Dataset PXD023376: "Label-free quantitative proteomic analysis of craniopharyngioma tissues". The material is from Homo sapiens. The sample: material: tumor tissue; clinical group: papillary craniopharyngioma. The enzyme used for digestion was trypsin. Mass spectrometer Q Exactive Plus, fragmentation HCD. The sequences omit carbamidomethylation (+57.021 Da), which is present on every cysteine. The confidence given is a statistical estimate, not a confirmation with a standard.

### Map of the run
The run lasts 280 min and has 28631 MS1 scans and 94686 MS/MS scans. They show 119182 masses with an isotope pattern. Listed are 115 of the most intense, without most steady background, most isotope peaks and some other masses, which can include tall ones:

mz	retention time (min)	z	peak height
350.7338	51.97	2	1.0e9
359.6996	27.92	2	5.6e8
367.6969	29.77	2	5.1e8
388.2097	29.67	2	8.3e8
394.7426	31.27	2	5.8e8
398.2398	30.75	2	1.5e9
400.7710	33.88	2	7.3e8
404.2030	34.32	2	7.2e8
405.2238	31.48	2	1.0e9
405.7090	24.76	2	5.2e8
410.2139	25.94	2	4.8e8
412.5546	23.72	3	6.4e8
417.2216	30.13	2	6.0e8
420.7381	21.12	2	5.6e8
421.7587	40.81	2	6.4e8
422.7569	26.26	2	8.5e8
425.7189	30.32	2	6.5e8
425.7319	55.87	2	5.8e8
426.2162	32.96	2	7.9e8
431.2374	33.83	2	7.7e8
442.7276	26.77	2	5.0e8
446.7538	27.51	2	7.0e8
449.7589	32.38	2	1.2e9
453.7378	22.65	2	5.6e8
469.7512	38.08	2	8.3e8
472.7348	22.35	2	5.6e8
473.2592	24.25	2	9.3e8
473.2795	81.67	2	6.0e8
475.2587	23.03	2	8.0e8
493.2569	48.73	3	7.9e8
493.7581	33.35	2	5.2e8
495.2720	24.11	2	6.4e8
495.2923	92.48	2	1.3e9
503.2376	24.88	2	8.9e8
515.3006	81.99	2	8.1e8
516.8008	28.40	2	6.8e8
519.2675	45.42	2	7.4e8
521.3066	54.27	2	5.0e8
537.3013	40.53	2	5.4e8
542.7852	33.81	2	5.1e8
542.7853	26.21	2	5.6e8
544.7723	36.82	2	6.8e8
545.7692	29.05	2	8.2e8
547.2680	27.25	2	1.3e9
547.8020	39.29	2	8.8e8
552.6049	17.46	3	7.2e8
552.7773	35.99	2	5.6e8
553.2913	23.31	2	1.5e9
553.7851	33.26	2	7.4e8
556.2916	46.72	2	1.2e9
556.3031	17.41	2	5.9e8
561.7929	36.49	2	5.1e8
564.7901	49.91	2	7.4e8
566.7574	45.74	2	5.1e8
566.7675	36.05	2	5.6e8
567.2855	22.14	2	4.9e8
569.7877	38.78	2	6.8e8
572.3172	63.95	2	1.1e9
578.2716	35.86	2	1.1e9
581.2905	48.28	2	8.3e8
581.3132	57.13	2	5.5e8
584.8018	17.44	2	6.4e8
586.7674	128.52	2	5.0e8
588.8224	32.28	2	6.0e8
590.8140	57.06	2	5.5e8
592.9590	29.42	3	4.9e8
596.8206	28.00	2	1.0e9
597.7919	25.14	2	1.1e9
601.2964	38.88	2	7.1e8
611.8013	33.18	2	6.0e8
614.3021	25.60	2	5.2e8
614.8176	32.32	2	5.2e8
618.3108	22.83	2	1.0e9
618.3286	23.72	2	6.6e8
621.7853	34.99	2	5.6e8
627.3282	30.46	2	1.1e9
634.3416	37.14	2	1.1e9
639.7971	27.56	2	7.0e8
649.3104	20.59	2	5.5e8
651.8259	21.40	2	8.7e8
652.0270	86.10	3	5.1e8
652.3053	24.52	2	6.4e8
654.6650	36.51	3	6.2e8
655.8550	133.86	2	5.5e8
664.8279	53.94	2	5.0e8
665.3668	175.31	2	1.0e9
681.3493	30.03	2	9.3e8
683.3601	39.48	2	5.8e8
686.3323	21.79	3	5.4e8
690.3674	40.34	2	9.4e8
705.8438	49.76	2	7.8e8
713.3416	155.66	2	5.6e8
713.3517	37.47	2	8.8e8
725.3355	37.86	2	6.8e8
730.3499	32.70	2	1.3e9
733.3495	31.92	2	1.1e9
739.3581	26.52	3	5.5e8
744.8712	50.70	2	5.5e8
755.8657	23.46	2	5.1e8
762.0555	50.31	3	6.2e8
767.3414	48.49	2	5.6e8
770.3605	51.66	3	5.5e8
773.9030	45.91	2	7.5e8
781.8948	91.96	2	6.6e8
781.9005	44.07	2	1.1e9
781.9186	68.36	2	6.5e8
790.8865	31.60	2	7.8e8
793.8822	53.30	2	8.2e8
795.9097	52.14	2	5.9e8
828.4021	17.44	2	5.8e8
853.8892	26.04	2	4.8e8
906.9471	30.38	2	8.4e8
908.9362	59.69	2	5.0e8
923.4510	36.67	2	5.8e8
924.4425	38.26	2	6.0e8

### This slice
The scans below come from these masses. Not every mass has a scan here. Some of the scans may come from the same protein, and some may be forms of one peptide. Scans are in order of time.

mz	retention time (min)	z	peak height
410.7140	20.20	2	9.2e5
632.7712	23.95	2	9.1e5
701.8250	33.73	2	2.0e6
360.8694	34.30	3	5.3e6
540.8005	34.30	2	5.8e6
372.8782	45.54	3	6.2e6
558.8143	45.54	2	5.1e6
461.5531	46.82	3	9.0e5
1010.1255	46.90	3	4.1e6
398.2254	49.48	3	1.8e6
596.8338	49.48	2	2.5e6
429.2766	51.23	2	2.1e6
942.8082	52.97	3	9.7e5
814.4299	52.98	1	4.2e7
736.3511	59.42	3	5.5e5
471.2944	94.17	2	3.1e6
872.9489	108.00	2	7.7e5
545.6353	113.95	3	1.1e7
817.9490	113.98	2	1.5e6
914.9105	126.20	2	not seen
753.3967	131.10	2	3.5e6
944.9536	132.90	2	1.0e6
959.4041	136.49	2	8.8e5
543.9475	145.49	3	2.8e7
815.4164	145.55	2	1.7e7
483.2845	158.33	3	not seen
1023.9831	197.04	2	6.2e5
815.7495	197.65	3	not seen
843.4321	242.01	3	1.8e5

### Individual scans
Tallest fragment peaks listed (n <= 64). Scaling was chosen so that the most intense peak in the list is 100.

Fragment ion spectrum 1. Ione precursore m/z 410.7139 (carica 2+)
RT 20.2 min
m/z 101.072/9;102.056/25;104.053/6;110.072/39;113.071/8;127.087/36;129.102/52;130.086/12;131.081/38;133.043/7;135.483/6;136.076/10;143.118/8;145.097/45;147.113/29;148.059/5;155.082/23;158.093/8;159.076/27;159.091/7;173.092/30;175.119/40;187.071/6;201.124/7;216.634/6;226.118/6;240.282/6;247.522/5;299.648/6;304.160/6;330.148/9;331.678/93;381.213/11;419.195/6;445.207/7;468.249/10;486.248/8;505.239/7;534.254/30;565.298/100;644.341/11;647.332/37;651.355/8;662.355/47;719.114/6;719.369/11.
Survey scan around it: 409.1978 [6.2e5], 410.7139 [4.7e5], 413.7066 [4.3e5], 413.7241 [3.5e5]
Peak identities: y1 +K at 147.113, y3 +YA at 381.213, y4 +S at 468.249, y5 +P at 565.298, y6 +P at 662.355, y6²⁺ at 331.678, y7 +G at 719.369, b2 +TG at 159.076, y1-H2O at 129.102, y1-NH3 at 130.086, y2-NH3 at 201.124, y6-H2O at 644.341, a2 at 131.081, internal GP-CO at 127.087, internal GP at 155.082, internal PSYA at 419.195, internal PPSY at 445.207, Imm-Y at 136.076
Ranking:
#1 TGPPSYAK (confident)

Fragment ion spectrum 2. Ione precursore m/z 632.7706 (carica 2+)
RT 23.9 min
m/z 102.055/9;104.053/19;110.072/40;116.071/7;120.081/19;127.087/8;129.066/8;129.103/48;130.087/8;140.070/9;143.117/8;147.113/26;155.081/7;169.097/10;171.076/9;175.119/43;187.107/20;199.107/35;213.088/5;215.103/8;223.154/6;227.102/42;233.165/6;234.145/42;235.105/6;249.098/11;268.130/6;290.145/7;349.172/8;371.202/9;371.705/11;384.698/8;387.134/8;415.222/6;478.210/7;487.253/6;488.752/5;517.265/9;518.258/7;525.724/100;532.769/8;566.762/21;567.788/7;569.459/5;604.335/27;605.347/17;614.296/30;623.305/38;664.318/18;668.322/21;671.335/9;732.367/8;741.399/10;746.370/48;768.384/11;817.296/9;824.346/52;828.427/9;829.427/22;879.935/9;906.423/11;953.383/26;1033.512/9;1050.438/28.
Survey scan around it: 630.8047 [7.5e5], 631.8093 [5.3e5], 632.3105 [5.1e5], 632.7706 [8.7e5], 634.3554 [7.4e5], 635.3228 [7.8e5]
Peak identities: y1 +K at 147.113, y2 +S at 234.145, y3 +D at 349.172, y4 +E at 478.210, y6 +SV at 664.318, y7 +C at 824.346, y8 +E at 953.383, y9 +P at 1050.438, y9²⁺ at 525.724, b2 +VD at 215.103, y1-H2O at 129.103, y1-NH3 at 130.087, a2 at 187.107, internal PEC at 387.134, Imm-E at 102.055
Ranking:
#1 VDPECSVEDSK (confident)

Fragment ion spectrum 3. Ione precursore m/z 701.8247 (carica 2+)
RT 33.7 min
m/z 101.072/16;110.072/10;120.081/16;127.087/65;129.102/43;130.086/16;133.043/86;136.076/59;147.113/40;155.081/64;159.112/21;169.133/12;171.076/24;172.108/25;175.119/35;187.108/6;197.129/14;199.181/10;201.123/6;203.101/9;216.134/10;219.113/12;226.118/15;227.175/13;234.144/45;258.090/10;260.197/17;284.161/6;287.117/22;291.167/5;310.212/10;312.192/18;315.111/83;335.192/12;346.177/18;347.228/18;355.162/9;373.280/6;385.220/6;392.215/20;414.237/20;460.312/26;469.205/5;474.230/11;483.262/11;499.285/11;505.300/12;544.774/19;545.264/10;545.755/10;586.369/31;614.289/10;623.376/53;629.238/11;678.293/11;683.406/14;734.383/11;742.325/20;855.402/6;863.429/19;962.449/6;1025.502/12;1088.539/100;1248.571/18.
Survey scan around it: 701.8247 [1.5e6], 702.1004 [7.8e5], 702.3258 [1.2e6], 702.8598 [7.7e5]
Peak identities: y1 +K at 147.113, y2 +S at 234.144, y3 +I at 347.228, y4 +I at 460.312, y6 +NC at 734.383, y7 +E at 863.429, y9 +PQ at 1088.539, y9²⁺ at 544.774, y10 +C at 1248.571, b2 +GP at 155.081, b3 +C at 315.111, y1-H2O at 129.102, y1-NH3 at 130.086, y2-H2O at 216.134, a2 at 127.087, a3 at 287.117, internal II-CO at 199.181, internal IS at 201.123, internal PQ at 226.118, internal II at 227.175, internal PC at 258.090, internal PQE at 355.162, internal PQEN at 469.205, internal PQENC at 629.238, Imm-Q at 101.072, Imm-C(cam) at 133.043
Ranking:
#1 GPCPQENCIISK (confident)

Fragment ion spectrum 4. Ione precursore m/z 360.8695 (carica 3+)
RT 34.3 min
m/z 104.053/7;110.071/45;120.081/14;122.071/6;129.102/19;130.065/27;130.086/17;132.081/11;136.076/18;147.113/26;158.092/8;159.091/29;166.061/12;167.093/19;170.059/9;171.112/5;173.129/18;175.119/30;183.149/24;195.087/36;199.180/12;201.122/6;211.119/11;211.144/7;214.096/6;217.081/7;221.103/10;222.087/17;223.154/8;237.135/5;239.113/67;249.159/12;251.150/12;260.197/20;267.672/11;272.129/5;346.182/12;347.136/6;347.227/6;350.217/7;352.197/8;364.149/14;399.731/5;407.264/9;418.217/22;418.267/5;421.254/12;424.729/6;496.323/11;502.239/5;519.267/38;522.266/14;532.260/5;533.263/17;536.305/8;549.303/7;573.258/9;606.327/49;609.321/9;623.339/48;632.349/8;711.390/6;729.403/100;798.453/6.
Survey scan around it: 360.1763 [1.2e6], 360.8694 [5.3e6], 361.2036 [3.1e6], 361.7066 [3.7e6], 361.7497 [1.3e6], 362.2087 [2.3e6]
Peak identities: y1 +R at 175.119, y3 +GW at 418.217, y4 +T at 519.267, y5 +I at 632.349, y6 +P at 729.403, b3 +LTH at 352.197, y1-NH3 at 158.092, y4-NH3 at 502.239, y6-H2O at 711.390, y7-H2O²⁺ at 424.729, Imm-H at 110.071, Imm-W at 159.091
Ranking:
#1 LTHPITGWR (confident)

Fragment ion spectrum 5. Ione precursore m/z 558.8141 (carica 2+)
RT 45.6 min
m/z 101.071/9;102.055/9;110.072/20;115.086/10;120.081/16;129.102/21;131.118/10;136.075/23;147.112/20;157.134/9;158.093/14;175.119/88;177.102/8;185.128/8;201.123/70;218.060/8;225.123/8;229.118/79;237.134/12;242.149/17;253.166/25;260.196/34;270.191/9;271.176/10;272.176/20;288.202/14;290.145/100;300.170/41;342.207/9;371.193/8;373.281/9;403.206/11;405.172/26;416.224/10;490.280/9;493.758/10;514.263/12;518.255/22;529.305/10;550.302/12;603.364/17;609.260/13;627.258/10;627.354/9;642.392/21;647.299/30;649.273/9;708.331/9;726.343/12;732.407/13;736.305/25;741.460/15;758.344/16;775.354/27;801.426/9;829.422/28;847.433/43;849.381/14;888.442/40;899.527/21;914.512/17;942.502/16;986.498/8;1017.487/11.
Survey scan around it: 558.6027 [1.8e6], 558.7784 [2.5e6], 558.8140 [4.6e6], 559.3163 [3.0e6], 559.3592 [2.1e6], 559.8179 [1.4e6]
Peak identities: y1 +R at 175.119, y2 +L at 288.202, y4 +MA at 490.280, y5 +I at 603.364, y6 +E at 732.407, y7 +D at 847.433, b2 +LR at 270.191, b4 +DE at 514.263, b7 +IMA at 829.422, b8 +L at 942.502, y1-NH3 at 158.093, y2-NH3 at 271.176, y8-NH3²⁺ at 493.758, b2-NH3 at 253.166, a7 at 801.426, a8 at 914.512, parent-NH3²⁺ at 550.302, Imm-E at 102.055
Ranking:
#1 LRDEIMALR (confident)
Probably co-isolated: GCGTVLLSGPR [z=2] - b2 at 218.060, y4 at 416.224, y5 at 529.305, y6 at 642.392, y7 at 741.460, y9 at 899.527

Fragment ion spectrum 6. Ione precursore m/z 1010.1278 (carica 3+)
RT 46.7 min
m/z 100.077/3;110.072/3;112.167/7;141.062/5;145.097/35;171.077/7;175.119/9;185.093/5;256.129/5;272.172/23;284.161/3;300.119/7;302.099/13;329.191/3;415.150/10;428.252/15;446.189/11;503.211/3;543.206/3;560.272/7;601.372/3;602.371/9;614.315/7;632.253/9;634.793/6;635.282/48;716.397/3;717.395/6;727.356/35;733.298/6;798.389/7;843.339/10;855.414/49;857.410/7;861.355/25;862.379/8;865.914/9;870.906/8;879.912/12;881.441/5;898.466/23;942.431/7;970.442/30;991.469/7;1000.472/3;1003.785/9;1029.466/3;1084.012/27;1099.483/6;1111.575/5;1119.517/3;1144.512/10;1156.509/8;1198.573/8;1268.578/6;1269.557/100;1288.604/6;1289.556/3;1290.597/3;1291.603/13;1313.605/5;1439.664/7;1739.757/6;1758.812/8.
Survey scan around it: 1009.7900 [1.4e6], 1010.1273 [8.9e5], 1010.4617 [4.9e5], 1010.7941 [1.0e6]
Peak identities: -
Ranking: none found

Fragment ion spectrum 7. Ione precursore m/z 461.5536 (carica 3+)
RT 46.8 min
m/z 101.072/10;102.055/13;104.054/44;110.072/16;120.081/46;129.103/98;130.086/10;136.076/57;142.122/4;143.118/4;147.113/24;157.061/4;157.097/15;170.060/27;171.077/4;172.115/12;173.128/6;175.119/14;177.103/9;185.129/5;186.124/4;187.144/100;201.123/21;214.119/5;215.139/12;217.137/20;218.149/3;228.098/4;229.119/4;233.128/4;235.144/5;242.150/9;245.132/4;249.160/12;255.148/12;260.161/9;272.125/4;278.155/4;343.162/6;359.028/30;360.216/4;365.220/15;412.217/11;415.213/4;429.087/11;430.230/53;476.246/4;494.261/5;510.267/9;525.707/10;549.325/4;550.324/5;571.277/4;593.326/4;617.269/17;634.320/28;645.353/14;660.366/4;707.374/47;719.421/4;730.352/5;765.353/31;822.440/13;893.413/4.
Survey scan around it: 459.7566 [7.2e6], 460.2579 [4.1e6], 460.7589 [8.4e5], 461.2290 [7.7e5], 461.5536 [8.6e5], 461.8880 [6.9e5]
Peak identities: y1 +K at 147.113, y2 +M at 278.155, y3 +H at 415.213, y5 +SD at 617.269, y6 +I at 730.352, y7 +Y at 893.413, b2 +ML at 245.132, y1-H2O at 129.103, y1-NH3 at 130.086, a2 at 217.137, Imm-M at 104.054, Imm-H at 110.072, Imm-Y at 136.076
Ranking:
#1 MLSSAYISDHMK (confident)

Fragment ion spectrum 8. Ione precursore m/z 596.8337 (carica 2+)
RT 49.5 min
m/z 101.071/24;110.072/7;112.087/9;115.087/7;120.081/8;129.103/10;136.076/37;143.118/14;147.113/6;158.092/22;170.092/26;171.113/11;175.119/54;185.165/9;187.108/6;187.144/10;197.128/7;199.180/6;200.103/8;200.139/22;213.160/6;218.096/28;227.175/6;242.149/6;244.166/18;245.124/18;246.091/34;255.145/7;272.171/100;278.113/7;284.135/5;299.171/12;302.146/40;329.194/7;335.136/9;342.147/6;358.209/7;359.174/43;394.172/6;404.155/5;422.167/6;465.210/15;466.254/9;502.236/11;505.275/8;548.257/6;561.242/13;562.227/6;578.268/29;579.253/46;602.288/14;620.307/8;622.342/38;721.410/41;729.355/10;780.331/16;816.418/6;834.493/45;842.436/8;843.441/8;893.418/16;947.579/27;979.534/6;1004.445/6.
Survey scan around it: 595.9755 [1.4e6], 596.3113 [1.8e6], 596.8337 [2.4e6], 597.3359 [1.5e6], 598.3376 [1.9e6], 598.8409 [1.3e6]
Peak identities: y1 +K at 147.113, y5 at 721.410, y6 +L at 834.493, y7 +I at 947.579, b2 +MN at 246.091, b3 +I at 359.174, y1-H2O at 129.103, b3-NH3 at 342.147, b7-NH3 at 843.441, a2 at 218.096, Imm-Q at 101.071, Imm-F at 120.081
Ranking:
#1 MNILFLQWK (fairly confident)
Probably co-isolated: VAQLCDFNPK [z=2] - b2 at 171.113, y2 at 244.166, b3 at 299.171, y3 at 358.209, y5 at 620.307, y7 at 893.418

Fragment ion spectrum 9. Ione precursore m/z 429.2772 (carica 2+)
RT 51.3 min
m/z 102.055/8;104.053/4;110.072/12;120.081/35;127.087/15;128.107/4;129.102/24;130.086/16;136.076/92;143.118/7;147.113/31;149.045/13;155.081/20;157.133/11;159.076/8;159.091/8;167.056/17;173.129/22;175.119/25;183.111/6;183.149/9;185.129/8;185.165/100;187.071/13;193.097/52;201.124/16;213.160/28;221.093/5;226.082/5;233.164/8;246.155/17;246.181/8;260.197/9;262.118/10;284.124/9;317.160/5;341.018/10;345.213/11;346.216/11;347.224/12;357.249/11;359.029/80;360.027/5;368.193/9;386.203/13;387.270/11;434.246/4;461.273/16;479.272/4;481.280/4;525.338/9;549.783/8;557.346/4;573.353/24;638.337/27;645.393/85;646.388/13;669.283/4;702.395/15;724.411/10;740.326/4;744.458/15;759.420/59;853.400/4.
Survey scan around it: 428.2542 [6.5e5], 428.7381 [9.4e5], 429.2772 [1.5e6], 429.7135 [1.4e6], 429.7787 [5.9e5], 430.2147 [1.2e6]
Peak identities: y1 +K at 147.113, y2 +L at 260.197, y4 +NS at 461.273, y6 +AL at 645.393, y7 +V at 744.458, b2 +LV at 213.160, y1-H2O at 129.102, y1-NH3 at 130.086, a2 at 185.165, internal ALNS at 386.203
Ranking:
#1 LVALNSLK (confident)

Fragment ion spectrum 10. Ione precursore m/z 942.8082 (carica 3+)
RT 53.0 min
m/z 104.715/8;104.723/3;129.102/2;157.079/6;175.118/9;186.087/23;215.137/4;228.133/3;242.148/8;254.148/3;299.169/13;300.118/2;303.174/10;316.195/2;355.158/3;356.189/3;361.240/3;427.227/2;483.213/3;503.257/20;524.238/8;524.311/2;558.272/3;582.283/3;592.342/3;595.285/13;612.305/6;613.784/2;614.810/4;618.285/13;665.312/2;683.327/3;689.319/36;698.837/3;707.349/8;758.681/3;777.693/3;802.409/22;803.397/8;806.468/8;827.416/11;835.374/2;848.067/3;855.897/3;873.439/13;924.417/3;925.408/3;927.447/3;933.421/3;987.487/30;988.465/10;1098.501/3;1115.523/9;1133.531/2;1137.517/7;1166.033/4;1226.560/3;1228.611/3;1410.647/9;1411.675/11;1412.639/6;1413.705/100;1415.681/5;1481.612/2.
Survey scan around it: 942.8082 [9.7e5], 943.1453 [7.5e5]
Peak identities: y1 +R at 175.118, y11 at 1410.647, b3 +AAV at 242.148, b4 +G at 299.169, b11 at 1115.523, b11²⁺ at 558.272, b12 +L at 1228.611, b12²⁺ at 614.810, y8-NH3²⁺ at 524.238, b11-NH3 at 1098.501
Ranking:
#1 AAVGYSYSSKTLSVFQAMENRMLDR with an M+2 precursor (tentative)

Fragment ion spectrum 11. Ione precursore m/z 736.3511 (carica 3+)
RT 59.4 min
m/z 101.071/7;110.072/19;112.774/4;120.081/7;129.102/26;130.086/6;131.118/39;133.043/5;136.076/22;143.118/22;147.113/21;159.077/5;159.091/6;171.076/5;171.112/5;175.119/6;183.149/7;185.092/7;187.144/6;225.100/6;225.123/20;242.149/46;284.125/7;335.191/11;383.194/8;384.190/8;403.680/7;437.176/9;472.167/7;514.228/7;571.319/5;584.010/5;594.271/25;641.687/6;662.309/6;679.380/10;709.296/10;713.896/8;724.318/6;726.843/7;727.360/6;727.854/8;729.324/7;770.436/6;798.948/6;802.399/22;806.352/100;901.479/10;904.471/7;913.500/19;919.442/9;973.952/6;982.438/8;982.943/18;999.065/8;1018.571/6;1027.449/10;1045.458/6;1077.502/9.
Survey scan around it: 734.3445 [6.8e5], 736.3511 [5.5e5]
Peak identities: y1 +K at 147.113, y3 +ST at 335.191, y6 +GSD at 594.271, y7 +D at 709.296, y8 +P at 806.352, y8²⁺ at 403.680, y9 +L at 919.442, y11 +GT at 1077.502, y19²⁺ at 982.438, b2 +IQ at 242.149, y1-H2O at 129.102, y1-NH3 at 130.086, b2-NH3 at 225.123, internal GT at 159.077, internal LPDG at 383.194, internal PDSH at 437.176, internal PDGSD at 472.167, Imm-Q at 101.071, Imm-H at 110.072, Imm-Y at 136.076, y19²⁺+i at 982.943
Ranking:
#1 IQPDSHSLSYGTLPDGSDSTK with an M+2 precursor (fairly confident)

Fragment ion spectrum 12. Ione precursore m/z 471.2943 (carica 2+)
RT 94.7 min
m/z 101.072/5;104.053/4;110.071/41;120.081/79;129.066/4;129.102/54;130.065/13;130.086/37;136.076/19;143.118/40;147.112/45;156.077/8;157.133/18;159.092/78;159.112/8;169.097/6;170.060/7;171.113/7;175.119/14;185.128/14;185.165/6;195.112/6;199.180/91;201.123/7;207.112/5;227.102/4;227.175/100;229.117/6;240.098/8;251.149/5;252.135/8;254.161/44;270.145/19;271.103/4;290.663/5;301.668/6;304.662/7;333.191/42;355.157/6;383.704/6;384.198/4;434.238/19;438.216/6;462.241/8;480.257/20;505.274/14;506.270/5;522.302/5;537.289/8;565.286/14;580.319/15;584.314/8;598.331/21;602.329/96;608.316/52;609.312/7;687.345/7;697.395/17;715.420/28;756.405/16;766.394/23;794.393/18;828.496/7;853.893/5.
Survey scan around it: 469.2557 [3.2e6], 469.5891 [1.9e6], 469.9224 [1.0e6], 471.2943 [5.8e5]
Peak identities: y1 +K at 147.112, y2 +W at 333.191, y3 +T at 434.238, y4 +A at 505.274, y5 +P at 602.329, y5²⁺ at 301.668, y7 +LI at 828.496, b2 +IL at 227.175, y1-H2O at 129.102, y1-NH3 at 130.086, y5-H2O at 584.314, y6-H2O at 697.395, a2 at 199.180, internal PA at 169.097, internal PAT-H2O at 252.135, internal PAT at 270.145, Imm-W at 159.092
Ranking:
#1 ILIPATWK (confident)

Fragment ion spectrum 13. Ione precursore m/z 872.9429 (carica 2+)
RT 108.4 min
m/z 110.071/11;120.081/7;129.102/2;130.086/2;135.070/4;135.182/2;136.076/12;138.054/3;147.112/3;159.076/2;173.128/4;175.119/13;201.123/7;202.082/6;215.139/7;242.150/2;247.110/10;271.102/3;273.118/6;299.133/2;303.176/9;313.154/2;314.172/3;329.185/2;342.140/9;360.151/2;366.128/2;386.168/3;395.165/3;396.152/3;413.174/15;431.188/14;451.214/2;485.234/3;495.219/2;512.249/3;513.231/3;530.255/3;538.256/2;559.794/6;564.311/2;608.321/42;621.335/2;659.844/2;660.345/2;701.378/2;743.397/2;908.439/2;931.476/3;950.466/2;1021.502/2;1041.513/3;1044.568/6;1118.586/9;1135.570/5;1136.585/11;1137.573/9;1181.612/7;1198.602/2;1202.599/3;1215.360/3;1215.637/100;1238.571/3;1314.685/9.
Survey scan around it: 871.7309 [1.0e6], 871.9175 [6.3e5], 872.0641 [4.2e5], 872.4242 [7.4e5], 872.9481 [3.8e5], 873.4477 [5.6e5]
Peak identities: y1 +R at 175.119, y5 at 621.335, y10 at 1118.586, y10²⁺ at 559.794, y11 +P at 1215.637, y11²⁺ at 608.321, b2 +AS at 159.076, b3 +N at 273.118, b4 +S at 360.151, b5 +A at 431.188, b6 +V at 530.255, y11-NH3 at 1198.602, b4-H2O at 342.140, b5-H2O at 413.174, b6-H2O at 512.249, b6-NH3 at 513.231, internal TV-CO at 173.128, internal TV at 201.123, internal SN at 202.082, Imm-F at 120.081
Ranking:
#1 ASNSAVPPATVEAFVER (confident)

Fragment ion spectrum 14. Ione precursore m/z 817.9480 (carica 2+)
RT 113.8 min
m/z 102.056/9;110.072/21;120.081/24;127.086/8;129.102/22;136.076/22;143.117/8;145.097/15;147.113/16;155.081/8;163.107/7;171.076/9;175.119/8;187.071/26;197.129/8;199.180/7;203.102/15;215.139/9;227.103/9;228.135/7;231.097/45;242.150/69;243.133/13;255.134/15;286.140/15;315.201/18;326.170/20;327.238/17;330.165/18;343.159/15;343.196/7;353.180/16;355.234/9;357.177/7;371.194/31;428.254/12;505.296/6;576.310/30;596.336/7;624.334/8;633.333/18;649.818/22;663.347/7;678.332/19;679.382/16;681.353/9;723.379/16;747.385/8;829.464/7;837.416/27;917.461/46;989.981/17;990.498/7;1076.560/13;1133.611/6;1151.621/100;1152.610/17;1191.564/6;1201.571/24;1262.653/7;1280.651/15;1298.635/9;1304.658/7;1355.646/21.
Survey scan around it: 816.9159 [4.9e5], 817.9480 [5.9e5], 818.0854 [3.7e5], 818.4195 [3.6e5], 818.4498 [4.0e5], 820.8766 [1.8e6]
Peak identities: y1 +K at 147.113, y3 +PA at 315.201, y6 +HLN at 679.382, y10 at 1151.621, y10²⁺ at 576.310, y11 +E at 1280.651, b3 +AGL at 242.150, b4 +L at 355.234, y1-H2O at 129.102, y10-H2O at 1133.611, y11-H2O at 1262.653, a4 at 327.238, internal PEV at 326.170, internal PEVFHL at 723.379, Imm-E at 102.056, Imm-H at 110.072, Imm-F at 120.081
Ranking:
#1 AGLLEPEVFHLNPAK (fairly confident)

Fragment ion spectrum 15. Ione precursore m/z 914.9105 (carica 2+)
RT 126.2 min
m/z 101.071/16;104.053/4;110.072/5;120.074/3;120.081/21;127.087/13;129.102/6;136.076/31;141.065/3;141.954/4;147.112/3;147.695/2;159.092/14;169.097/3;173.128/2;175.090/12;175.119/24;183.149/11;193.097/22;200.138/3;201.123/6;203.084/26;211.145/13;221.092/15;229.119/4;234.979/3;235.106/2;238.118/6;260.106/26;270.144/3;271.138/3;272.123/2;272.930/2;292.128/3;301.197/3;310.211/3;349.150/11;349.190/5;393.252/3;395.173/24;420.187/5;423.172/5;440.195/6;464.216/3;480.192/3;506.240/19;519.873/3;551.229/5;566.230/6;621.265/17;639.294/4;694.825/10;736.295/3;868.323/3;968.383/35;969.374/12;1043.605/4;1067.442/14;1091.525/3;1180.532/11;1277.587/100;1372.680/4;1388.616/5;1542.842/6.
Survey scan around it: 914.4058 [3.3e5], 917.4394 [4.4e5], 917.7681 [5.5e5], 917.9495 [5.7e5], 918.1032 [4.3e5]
Peak identities: -
Ranking: unassigned

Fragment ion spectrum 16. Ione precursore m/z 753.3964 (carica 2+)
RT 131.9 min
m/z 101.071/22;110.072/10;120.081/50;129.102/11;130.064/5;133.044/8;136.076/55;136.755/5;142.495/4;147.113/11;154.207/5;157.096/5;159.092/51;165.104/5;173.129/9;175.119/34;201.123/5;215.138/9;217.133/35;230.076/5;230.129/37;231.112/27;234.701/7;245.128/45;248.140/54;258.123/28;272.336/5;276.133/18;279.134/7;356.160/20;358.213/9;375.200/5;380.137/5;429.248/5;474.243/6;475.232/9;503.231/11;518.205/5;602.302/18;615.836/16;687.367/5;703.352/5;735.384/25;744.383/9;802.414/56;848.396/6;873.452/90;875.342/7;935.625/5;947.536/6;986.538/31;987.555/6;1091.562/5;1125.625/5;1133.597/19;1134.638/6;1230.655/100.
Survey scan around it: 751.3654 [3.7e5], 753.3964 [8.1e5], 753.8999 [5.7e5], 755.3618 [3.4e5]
Peak identities: y1 +R at 175.119, y4 +NQG at 474.243, y5 +Q at 602.302, y7 +SI at 802.414, y8 +A at 873.452, y9 +L at 986.538, y10 +F at 1133.597, y11 +P at 1230.655, y11²⁺ at 615.836, b2 +QF at 276.133, b2-H2O at 258.123, b3-NH3 at 356.160, b4-NH3 at 503.231, a1 at 101.071, a2 at 248.140, parent-H2O²⁺ at 744.383, internal SI-CO at 173.129, internal SI at 201.123, internal FP-CO at 217.133, internal FP at 245.128, internal PFL at 358.213, internal PFLA at 429.248, Imm-F at 120.081
Ranking:
#1 QFPFLASIQNQGR (confident)

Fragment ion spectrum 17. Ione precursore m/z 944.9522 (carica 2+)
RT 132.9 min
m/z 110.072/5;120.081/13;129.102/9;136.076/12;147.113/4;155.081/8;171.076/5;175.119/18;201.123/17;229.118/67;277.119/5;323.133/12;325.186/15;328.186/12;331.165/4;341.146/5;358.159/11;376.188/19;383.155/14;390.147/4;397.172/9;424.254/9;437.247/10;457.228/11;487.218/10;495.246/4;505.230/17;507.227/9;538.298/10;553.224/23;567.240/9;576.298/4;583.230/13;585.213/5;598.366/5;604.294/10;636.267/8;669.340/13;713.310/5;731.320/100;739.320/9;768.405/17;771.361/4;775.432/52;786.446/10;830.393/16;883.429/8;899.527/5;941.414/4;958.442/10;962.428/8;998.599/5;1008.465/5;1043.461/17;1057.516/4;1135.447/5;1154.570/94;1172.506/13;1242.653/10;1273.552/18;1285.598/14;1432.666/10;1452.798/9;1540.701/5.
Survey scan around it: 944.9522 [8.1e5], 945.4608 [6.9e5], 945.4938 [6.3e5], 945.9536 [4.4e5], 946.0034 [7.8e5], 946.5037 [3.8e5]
Peak identities: y1 +K at 147.113, y6 at 731.320, y7 +V at 830.393, y8 +Q at 958.442, y9 +V at 1057.516, y10 +P at 1154.570, y11 +M at 1285.598, y12 +F at 1432.666, b2 +VE at 229.118, b3 +V at 328.186, b4 +E at 457.228, b5 +F at 604.294, y1-H2O at 129.102, y6-H2O at 713.310, y8-NH3 at 941.414, a2 at 201.123, a5 at 576.298, internal EF at 277.119, internal PVQ at 325.186, internal EVE at 358.159, internal VEF at 376.188, internal PVQV at 424.254, internal EVEF at 505.230, internal VEFM at 507.227, internal PNDEE at 585.213, Imm-F at 120.081
Ranking:
#1 VEVEFMPVQVPNDEEK (confident)

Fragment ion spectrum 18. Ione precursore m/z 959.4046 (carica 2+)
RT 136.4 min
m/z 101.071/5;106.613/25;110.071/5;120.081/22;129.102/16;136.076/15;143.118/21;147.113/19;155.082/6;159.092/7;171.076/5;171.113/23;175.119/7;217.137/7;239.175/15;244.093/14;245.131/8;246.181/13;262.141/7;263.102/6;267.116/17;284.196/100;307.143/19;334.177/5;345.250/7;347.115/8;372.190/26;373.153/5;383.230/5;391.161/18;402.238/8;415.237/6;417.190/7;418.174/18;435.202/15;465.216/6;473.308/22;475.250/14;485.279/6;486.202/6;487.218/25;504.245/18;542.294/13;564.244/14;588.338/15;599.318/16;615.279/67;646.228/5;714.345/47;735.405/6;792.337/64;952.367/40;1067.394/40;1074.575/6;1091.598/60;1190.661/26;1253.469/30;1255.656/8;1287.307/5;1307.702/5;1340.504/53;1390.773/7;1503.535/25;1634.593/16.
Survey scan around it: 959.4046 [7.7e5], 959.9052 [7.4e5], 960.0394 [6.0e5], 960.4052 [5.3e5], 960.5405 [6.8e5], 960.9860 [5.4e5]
Peak identities: y1 +K at 147.113, y2 +C at 307.143, y3 +Q at 435.202, y4 +E at 564.244, y6 +PM at 792.337, y7 +C at 952.367, y8 +D at 1067.394, y9 +W at 1253.469, y10 +S at 1340.504, b2 +GL at 171.113, b3 +I at 284.196, b4 +M at 415.237, y1-H2O at 129.102, y3-H2O at 417.190, y3-NH3 at 418.174, a2 at 143.118, internal IM-CO at 217.137, internal IM at 245.131, internal PMEQ at 486.202, internal PMEQC at 646.228, Imm-Q at 101.071, Imm-Y at 136.076, Imm-W at 159.092
Ranking:
#1 GLIMYSWDCPMEQCK (confident)

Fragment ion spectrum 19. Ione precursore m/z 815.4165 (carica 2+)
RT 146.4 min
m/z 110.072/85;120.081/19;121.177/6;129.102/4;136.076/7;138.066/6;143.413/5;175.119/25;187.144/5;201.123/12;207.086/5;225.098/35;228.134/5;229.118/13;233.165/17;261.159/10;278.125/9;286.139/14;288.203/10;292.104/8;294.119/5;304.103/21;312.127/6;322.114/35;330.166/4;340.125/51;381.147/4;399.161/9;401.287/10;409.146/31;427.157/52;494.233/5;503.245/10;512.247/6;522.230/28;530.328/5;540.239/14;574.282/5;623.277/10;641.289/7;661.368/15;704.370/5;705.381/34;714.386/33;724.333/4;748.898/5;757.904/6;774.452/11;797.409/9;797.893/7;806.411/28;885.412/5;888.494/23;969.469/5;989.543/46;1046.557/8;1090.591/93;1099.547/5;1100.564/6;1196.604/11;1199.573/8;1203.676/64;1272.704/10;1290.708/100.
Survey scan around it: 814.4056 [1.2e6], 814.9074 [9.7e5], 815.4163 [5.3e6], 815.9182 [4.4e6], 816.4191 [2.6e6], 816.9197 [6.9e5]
Peak identities: y1 +R at 175.119, y2 +L at 288.203, y3 +I at 401.287, y4 +E at 530.328, y5 +M at 661.368, y6 +I at 774.452, y7 +N at 888.494, y8 +T at 989.543, y9 +T at 1090.591, y10 +L at 1203.676, y11 +S at 1290.708, y12²⁺ +H at 714.386, y13²⁺ +S at 757.904, b3 +DSH at 340.125, b4 +S at 427.157, b5 +L at 540.239, b6 +T at 641.289, b9 +TNI at 969.469, y11-H2O at 1272.704, y12-H2O²⁺ at 705.381, y13-H2O²⁺ at 748.898, b3-H2O at 322.114, b4-H2O at 409.146, b5-H2O at 522.230, b6-H2O at 623.277, a3 at 312.127, a4 at 399.161, a5 at 512.247, parent-H2O²⁺ at 806.411, internal SL at 201.123, internal SH-H2O at 207.086, internal SH at 225.098, internal NI at 228.134, Imm-H at 110.072
Ranking:
#1 DSHSLTTNIMEILR (confident)

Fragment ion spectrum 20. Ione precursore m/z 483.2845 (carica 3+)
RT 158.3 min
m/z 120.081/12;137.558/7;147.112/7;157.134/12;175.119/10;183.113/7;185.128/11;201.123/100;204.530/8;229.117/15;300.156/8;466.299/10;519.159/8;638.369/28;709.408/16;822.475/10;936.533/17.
Peak identities: y1 +R at 175.119, y5 at 638.369, y6 +A at 709.408, y8 +NL at 936.533, b2 +DI at 229.117, b3 +A at 300.156, a2 at 201.123, internal IA-CO at 157.134, internal IA at 185.128
Ranking:
#1 DIALVNLANVLHR (fairly confident)

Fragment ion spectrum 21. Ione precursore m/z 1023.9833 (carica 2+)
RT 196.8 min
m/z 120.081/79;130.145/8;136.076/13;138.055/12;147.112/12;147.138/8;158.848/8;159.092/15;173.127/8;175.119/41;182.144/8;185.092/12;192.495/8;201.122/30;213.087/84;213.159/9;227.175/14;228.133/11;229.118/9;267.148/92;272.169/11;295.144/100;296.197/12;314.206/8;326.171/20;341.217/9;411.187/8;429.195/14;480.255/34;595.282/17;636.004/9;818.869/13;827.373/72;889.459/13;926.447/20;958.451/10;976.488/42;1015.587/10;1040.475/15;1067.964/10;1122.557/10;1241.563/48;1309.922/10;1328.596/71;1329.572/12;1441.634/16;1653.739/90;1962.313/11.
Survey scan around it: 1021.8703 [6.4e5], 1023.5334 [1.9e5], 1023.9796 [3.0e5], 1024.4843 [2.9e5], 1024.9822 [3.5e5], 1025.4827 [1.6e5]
Peak identities: y1 +R at 175.119, y4 +AFS at 480.255, y5 +D at 595.282, y8 +SMI at 926.447, y9 +N at 1040.475, y11 +NS at 1241.563, y12 +S at 1328.596, y15 +PDI at 1653.739, y15²⁺ at 827.373, b2 +FF at 295.144, y15-NH3²⁺ at 818.869, a2 at 267.148, internal IS-CO at 173.127, internal PD-CO at 185.092, internal IS at 201.122, internal PD at 213.087, internal DI at 229.118, internal PDI at 326.171, Imm-F at 120.081
Ranking:
#1 FFVPDISNSNSMIDAFSR (confident)

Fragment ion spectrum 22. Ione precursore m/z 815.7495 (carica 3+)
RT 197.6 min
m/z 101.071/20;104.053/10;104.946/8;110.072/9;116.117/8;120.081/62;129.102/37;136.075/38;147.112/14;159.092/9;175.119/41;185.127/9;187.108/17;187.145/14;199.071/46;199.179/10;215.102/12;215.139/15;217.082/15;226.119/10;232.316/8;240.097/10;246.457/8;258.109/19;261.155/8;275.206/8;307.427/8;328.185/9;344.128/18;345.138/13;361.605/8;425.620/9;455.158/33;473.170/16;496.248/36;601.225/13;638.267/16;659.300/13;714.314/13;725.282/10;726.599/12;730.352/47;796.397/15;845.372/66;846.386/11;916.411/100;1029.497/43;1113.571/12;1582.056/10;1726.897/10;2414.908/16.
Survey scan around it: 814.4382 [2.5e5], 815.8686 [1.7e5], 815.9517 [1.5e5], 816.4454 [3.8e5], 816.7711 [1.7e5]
Peak identities: y1 +R at 175.119, y3²⁺ +EF at 226.119, b2 +QE at 258.109, b3 +S at 345.138, b6 +RTQ at 730.352, b7 +D at 845.372, b8 +A at 916.411, b2-H2O at 240.097, a1 at 101.071, Imm-F at 120.081
Ranking:
#1 QESRTQDASGPELILPASIEFR with an M+1 precursor (tentative)

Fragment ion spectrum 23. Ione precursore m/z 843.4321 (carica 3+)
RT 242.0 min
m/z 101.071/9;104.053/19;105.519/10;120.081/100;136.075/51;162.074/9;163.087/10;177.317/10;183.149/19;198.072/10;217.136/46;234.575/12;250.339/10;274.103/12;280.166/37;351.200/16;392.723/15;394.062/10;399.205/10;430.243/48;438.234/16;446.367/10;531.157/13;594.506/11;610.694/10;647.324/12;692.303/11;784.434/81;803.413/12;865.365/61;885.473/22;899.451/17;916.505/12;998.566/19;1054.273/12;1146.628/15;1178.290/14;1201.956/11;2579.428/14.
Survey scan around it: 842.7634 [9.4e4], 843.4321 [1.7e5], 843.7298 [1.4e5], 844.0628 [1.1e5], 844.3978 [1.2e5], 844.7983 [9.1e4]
Peak identities: y3 +PWK at 430.243, y7 at 784.434, y7²⁺ at 392.723, y8 +T at 885.473, y9 +I at 998.566, b8 at 865.365, a2 at 217.136, Imm-M at 104.053, Imm-F at 120.081, Imm-Y at 136.075
Ranking:
#1 MLYDDAGVPISAM(ox)FITPGVTPWK with an M+3 precursor (tentative)
#2 MLYDDAGVP(ox)ISAMFITPGVTPWK with an M+3 precursor (doubtful)
These differ only in where the modification sits.

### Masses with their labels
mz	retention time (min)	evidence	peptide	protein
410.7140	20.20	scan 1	TGPPSYAK	LAMA2
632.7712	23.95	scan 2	VDPECSVEDSK	AHNAK2
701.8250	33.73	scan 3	GPCPQENCIISK	CLCA2
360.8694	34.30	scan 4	LTHPITGWR	LPCAT2
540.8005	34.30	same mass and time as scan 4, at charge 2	LTHPITGWR	LPCAT2
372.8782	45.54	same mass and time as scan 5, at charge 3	LRDEIMALR	DST (or a close relative)
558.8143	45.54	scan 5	LRDEIMALR	DST (or a close relative)
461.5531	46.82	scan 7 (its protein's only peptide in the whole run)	MLSSAYISDHMK	MAZ (rests on one peptide)
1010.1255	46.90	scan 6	unassigned	-
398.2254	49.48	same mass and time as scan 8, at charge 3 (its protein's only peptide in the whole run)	MNILFLQWK	MINDY1 (rests on one peptide)
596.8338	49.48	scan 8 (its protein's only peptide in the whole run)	MNILFLQWK	MINDY1 (rests on one peptide)
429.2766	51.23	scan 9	LVALNSLK	LRRC8E
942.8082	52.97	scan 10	AAVGYSYSSKTLSVFQAMENRMLDR with an M+2 precursor (uncertain)	DST, if the peptide is right
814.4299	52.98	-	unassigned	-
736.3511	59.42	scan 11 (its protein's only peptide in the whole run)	IQPDSHSLSYGTLPDGSDSTK with an M+2 precursor	NIPAL2 (rests on one peptide)
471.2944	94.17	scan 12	ILIPATWK	CLCA2
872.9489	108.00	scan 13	ASNSAVPPATVEAFVER	CLCA2
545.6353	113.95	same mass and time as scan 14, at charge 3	AGLLEPEVFHLNPAK	CPT2
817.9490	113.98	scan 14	AGLLEPEVFHLNPAK	CPT2
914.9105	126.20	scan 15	unassigned	-
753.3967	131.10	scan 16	QFPFLASIQNQGR	AZU1
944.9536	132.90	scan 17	VEVEFMPVQVPNDEEK	LPCAT2
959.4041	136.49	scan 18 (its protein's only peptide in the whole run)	GLIMYSWDCPMEQCK	CD58 (rests on one peptide)
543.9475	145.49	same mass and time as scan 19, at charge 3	DSHSLTTNIMEILR	FGA
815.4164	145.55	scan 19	DSHSLTTNIMEILR	FGA
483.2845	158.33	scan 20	DIALVNLANVLHR	TTC17
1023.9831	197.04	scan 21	FFVPDISNSNSMIDAFSR	CLCA2
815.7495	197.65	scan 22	QESRTQDASGPELILPASIEFR with an M+1 precursor (only a guess)	AFDN, if the peptide is right
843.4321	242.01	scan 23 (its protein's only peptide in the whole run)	MLYDDAGVPISAM(ox)FITPGVTPWK with an M+3 precursor (only a guess)	SMPDL3B, if the peptide is right (rests on one peptide)

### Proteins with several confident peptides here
- Scans 3, 12, 13 and 21: 4 peptides of Calcium-activated chloride channel regulator 2 (CLCA2, Q9UQC9). These scans cover residues 87-94, 209-220, 465-482 and 597-613 of its 943 residues.
- Scans 4 and 17: 2 peptides of Lysophosphatidylcholine acyltransferase 2 (LPCAT2, Q7L5N7). These scans cover residues 95-103 and 281-296 of its 544 residues.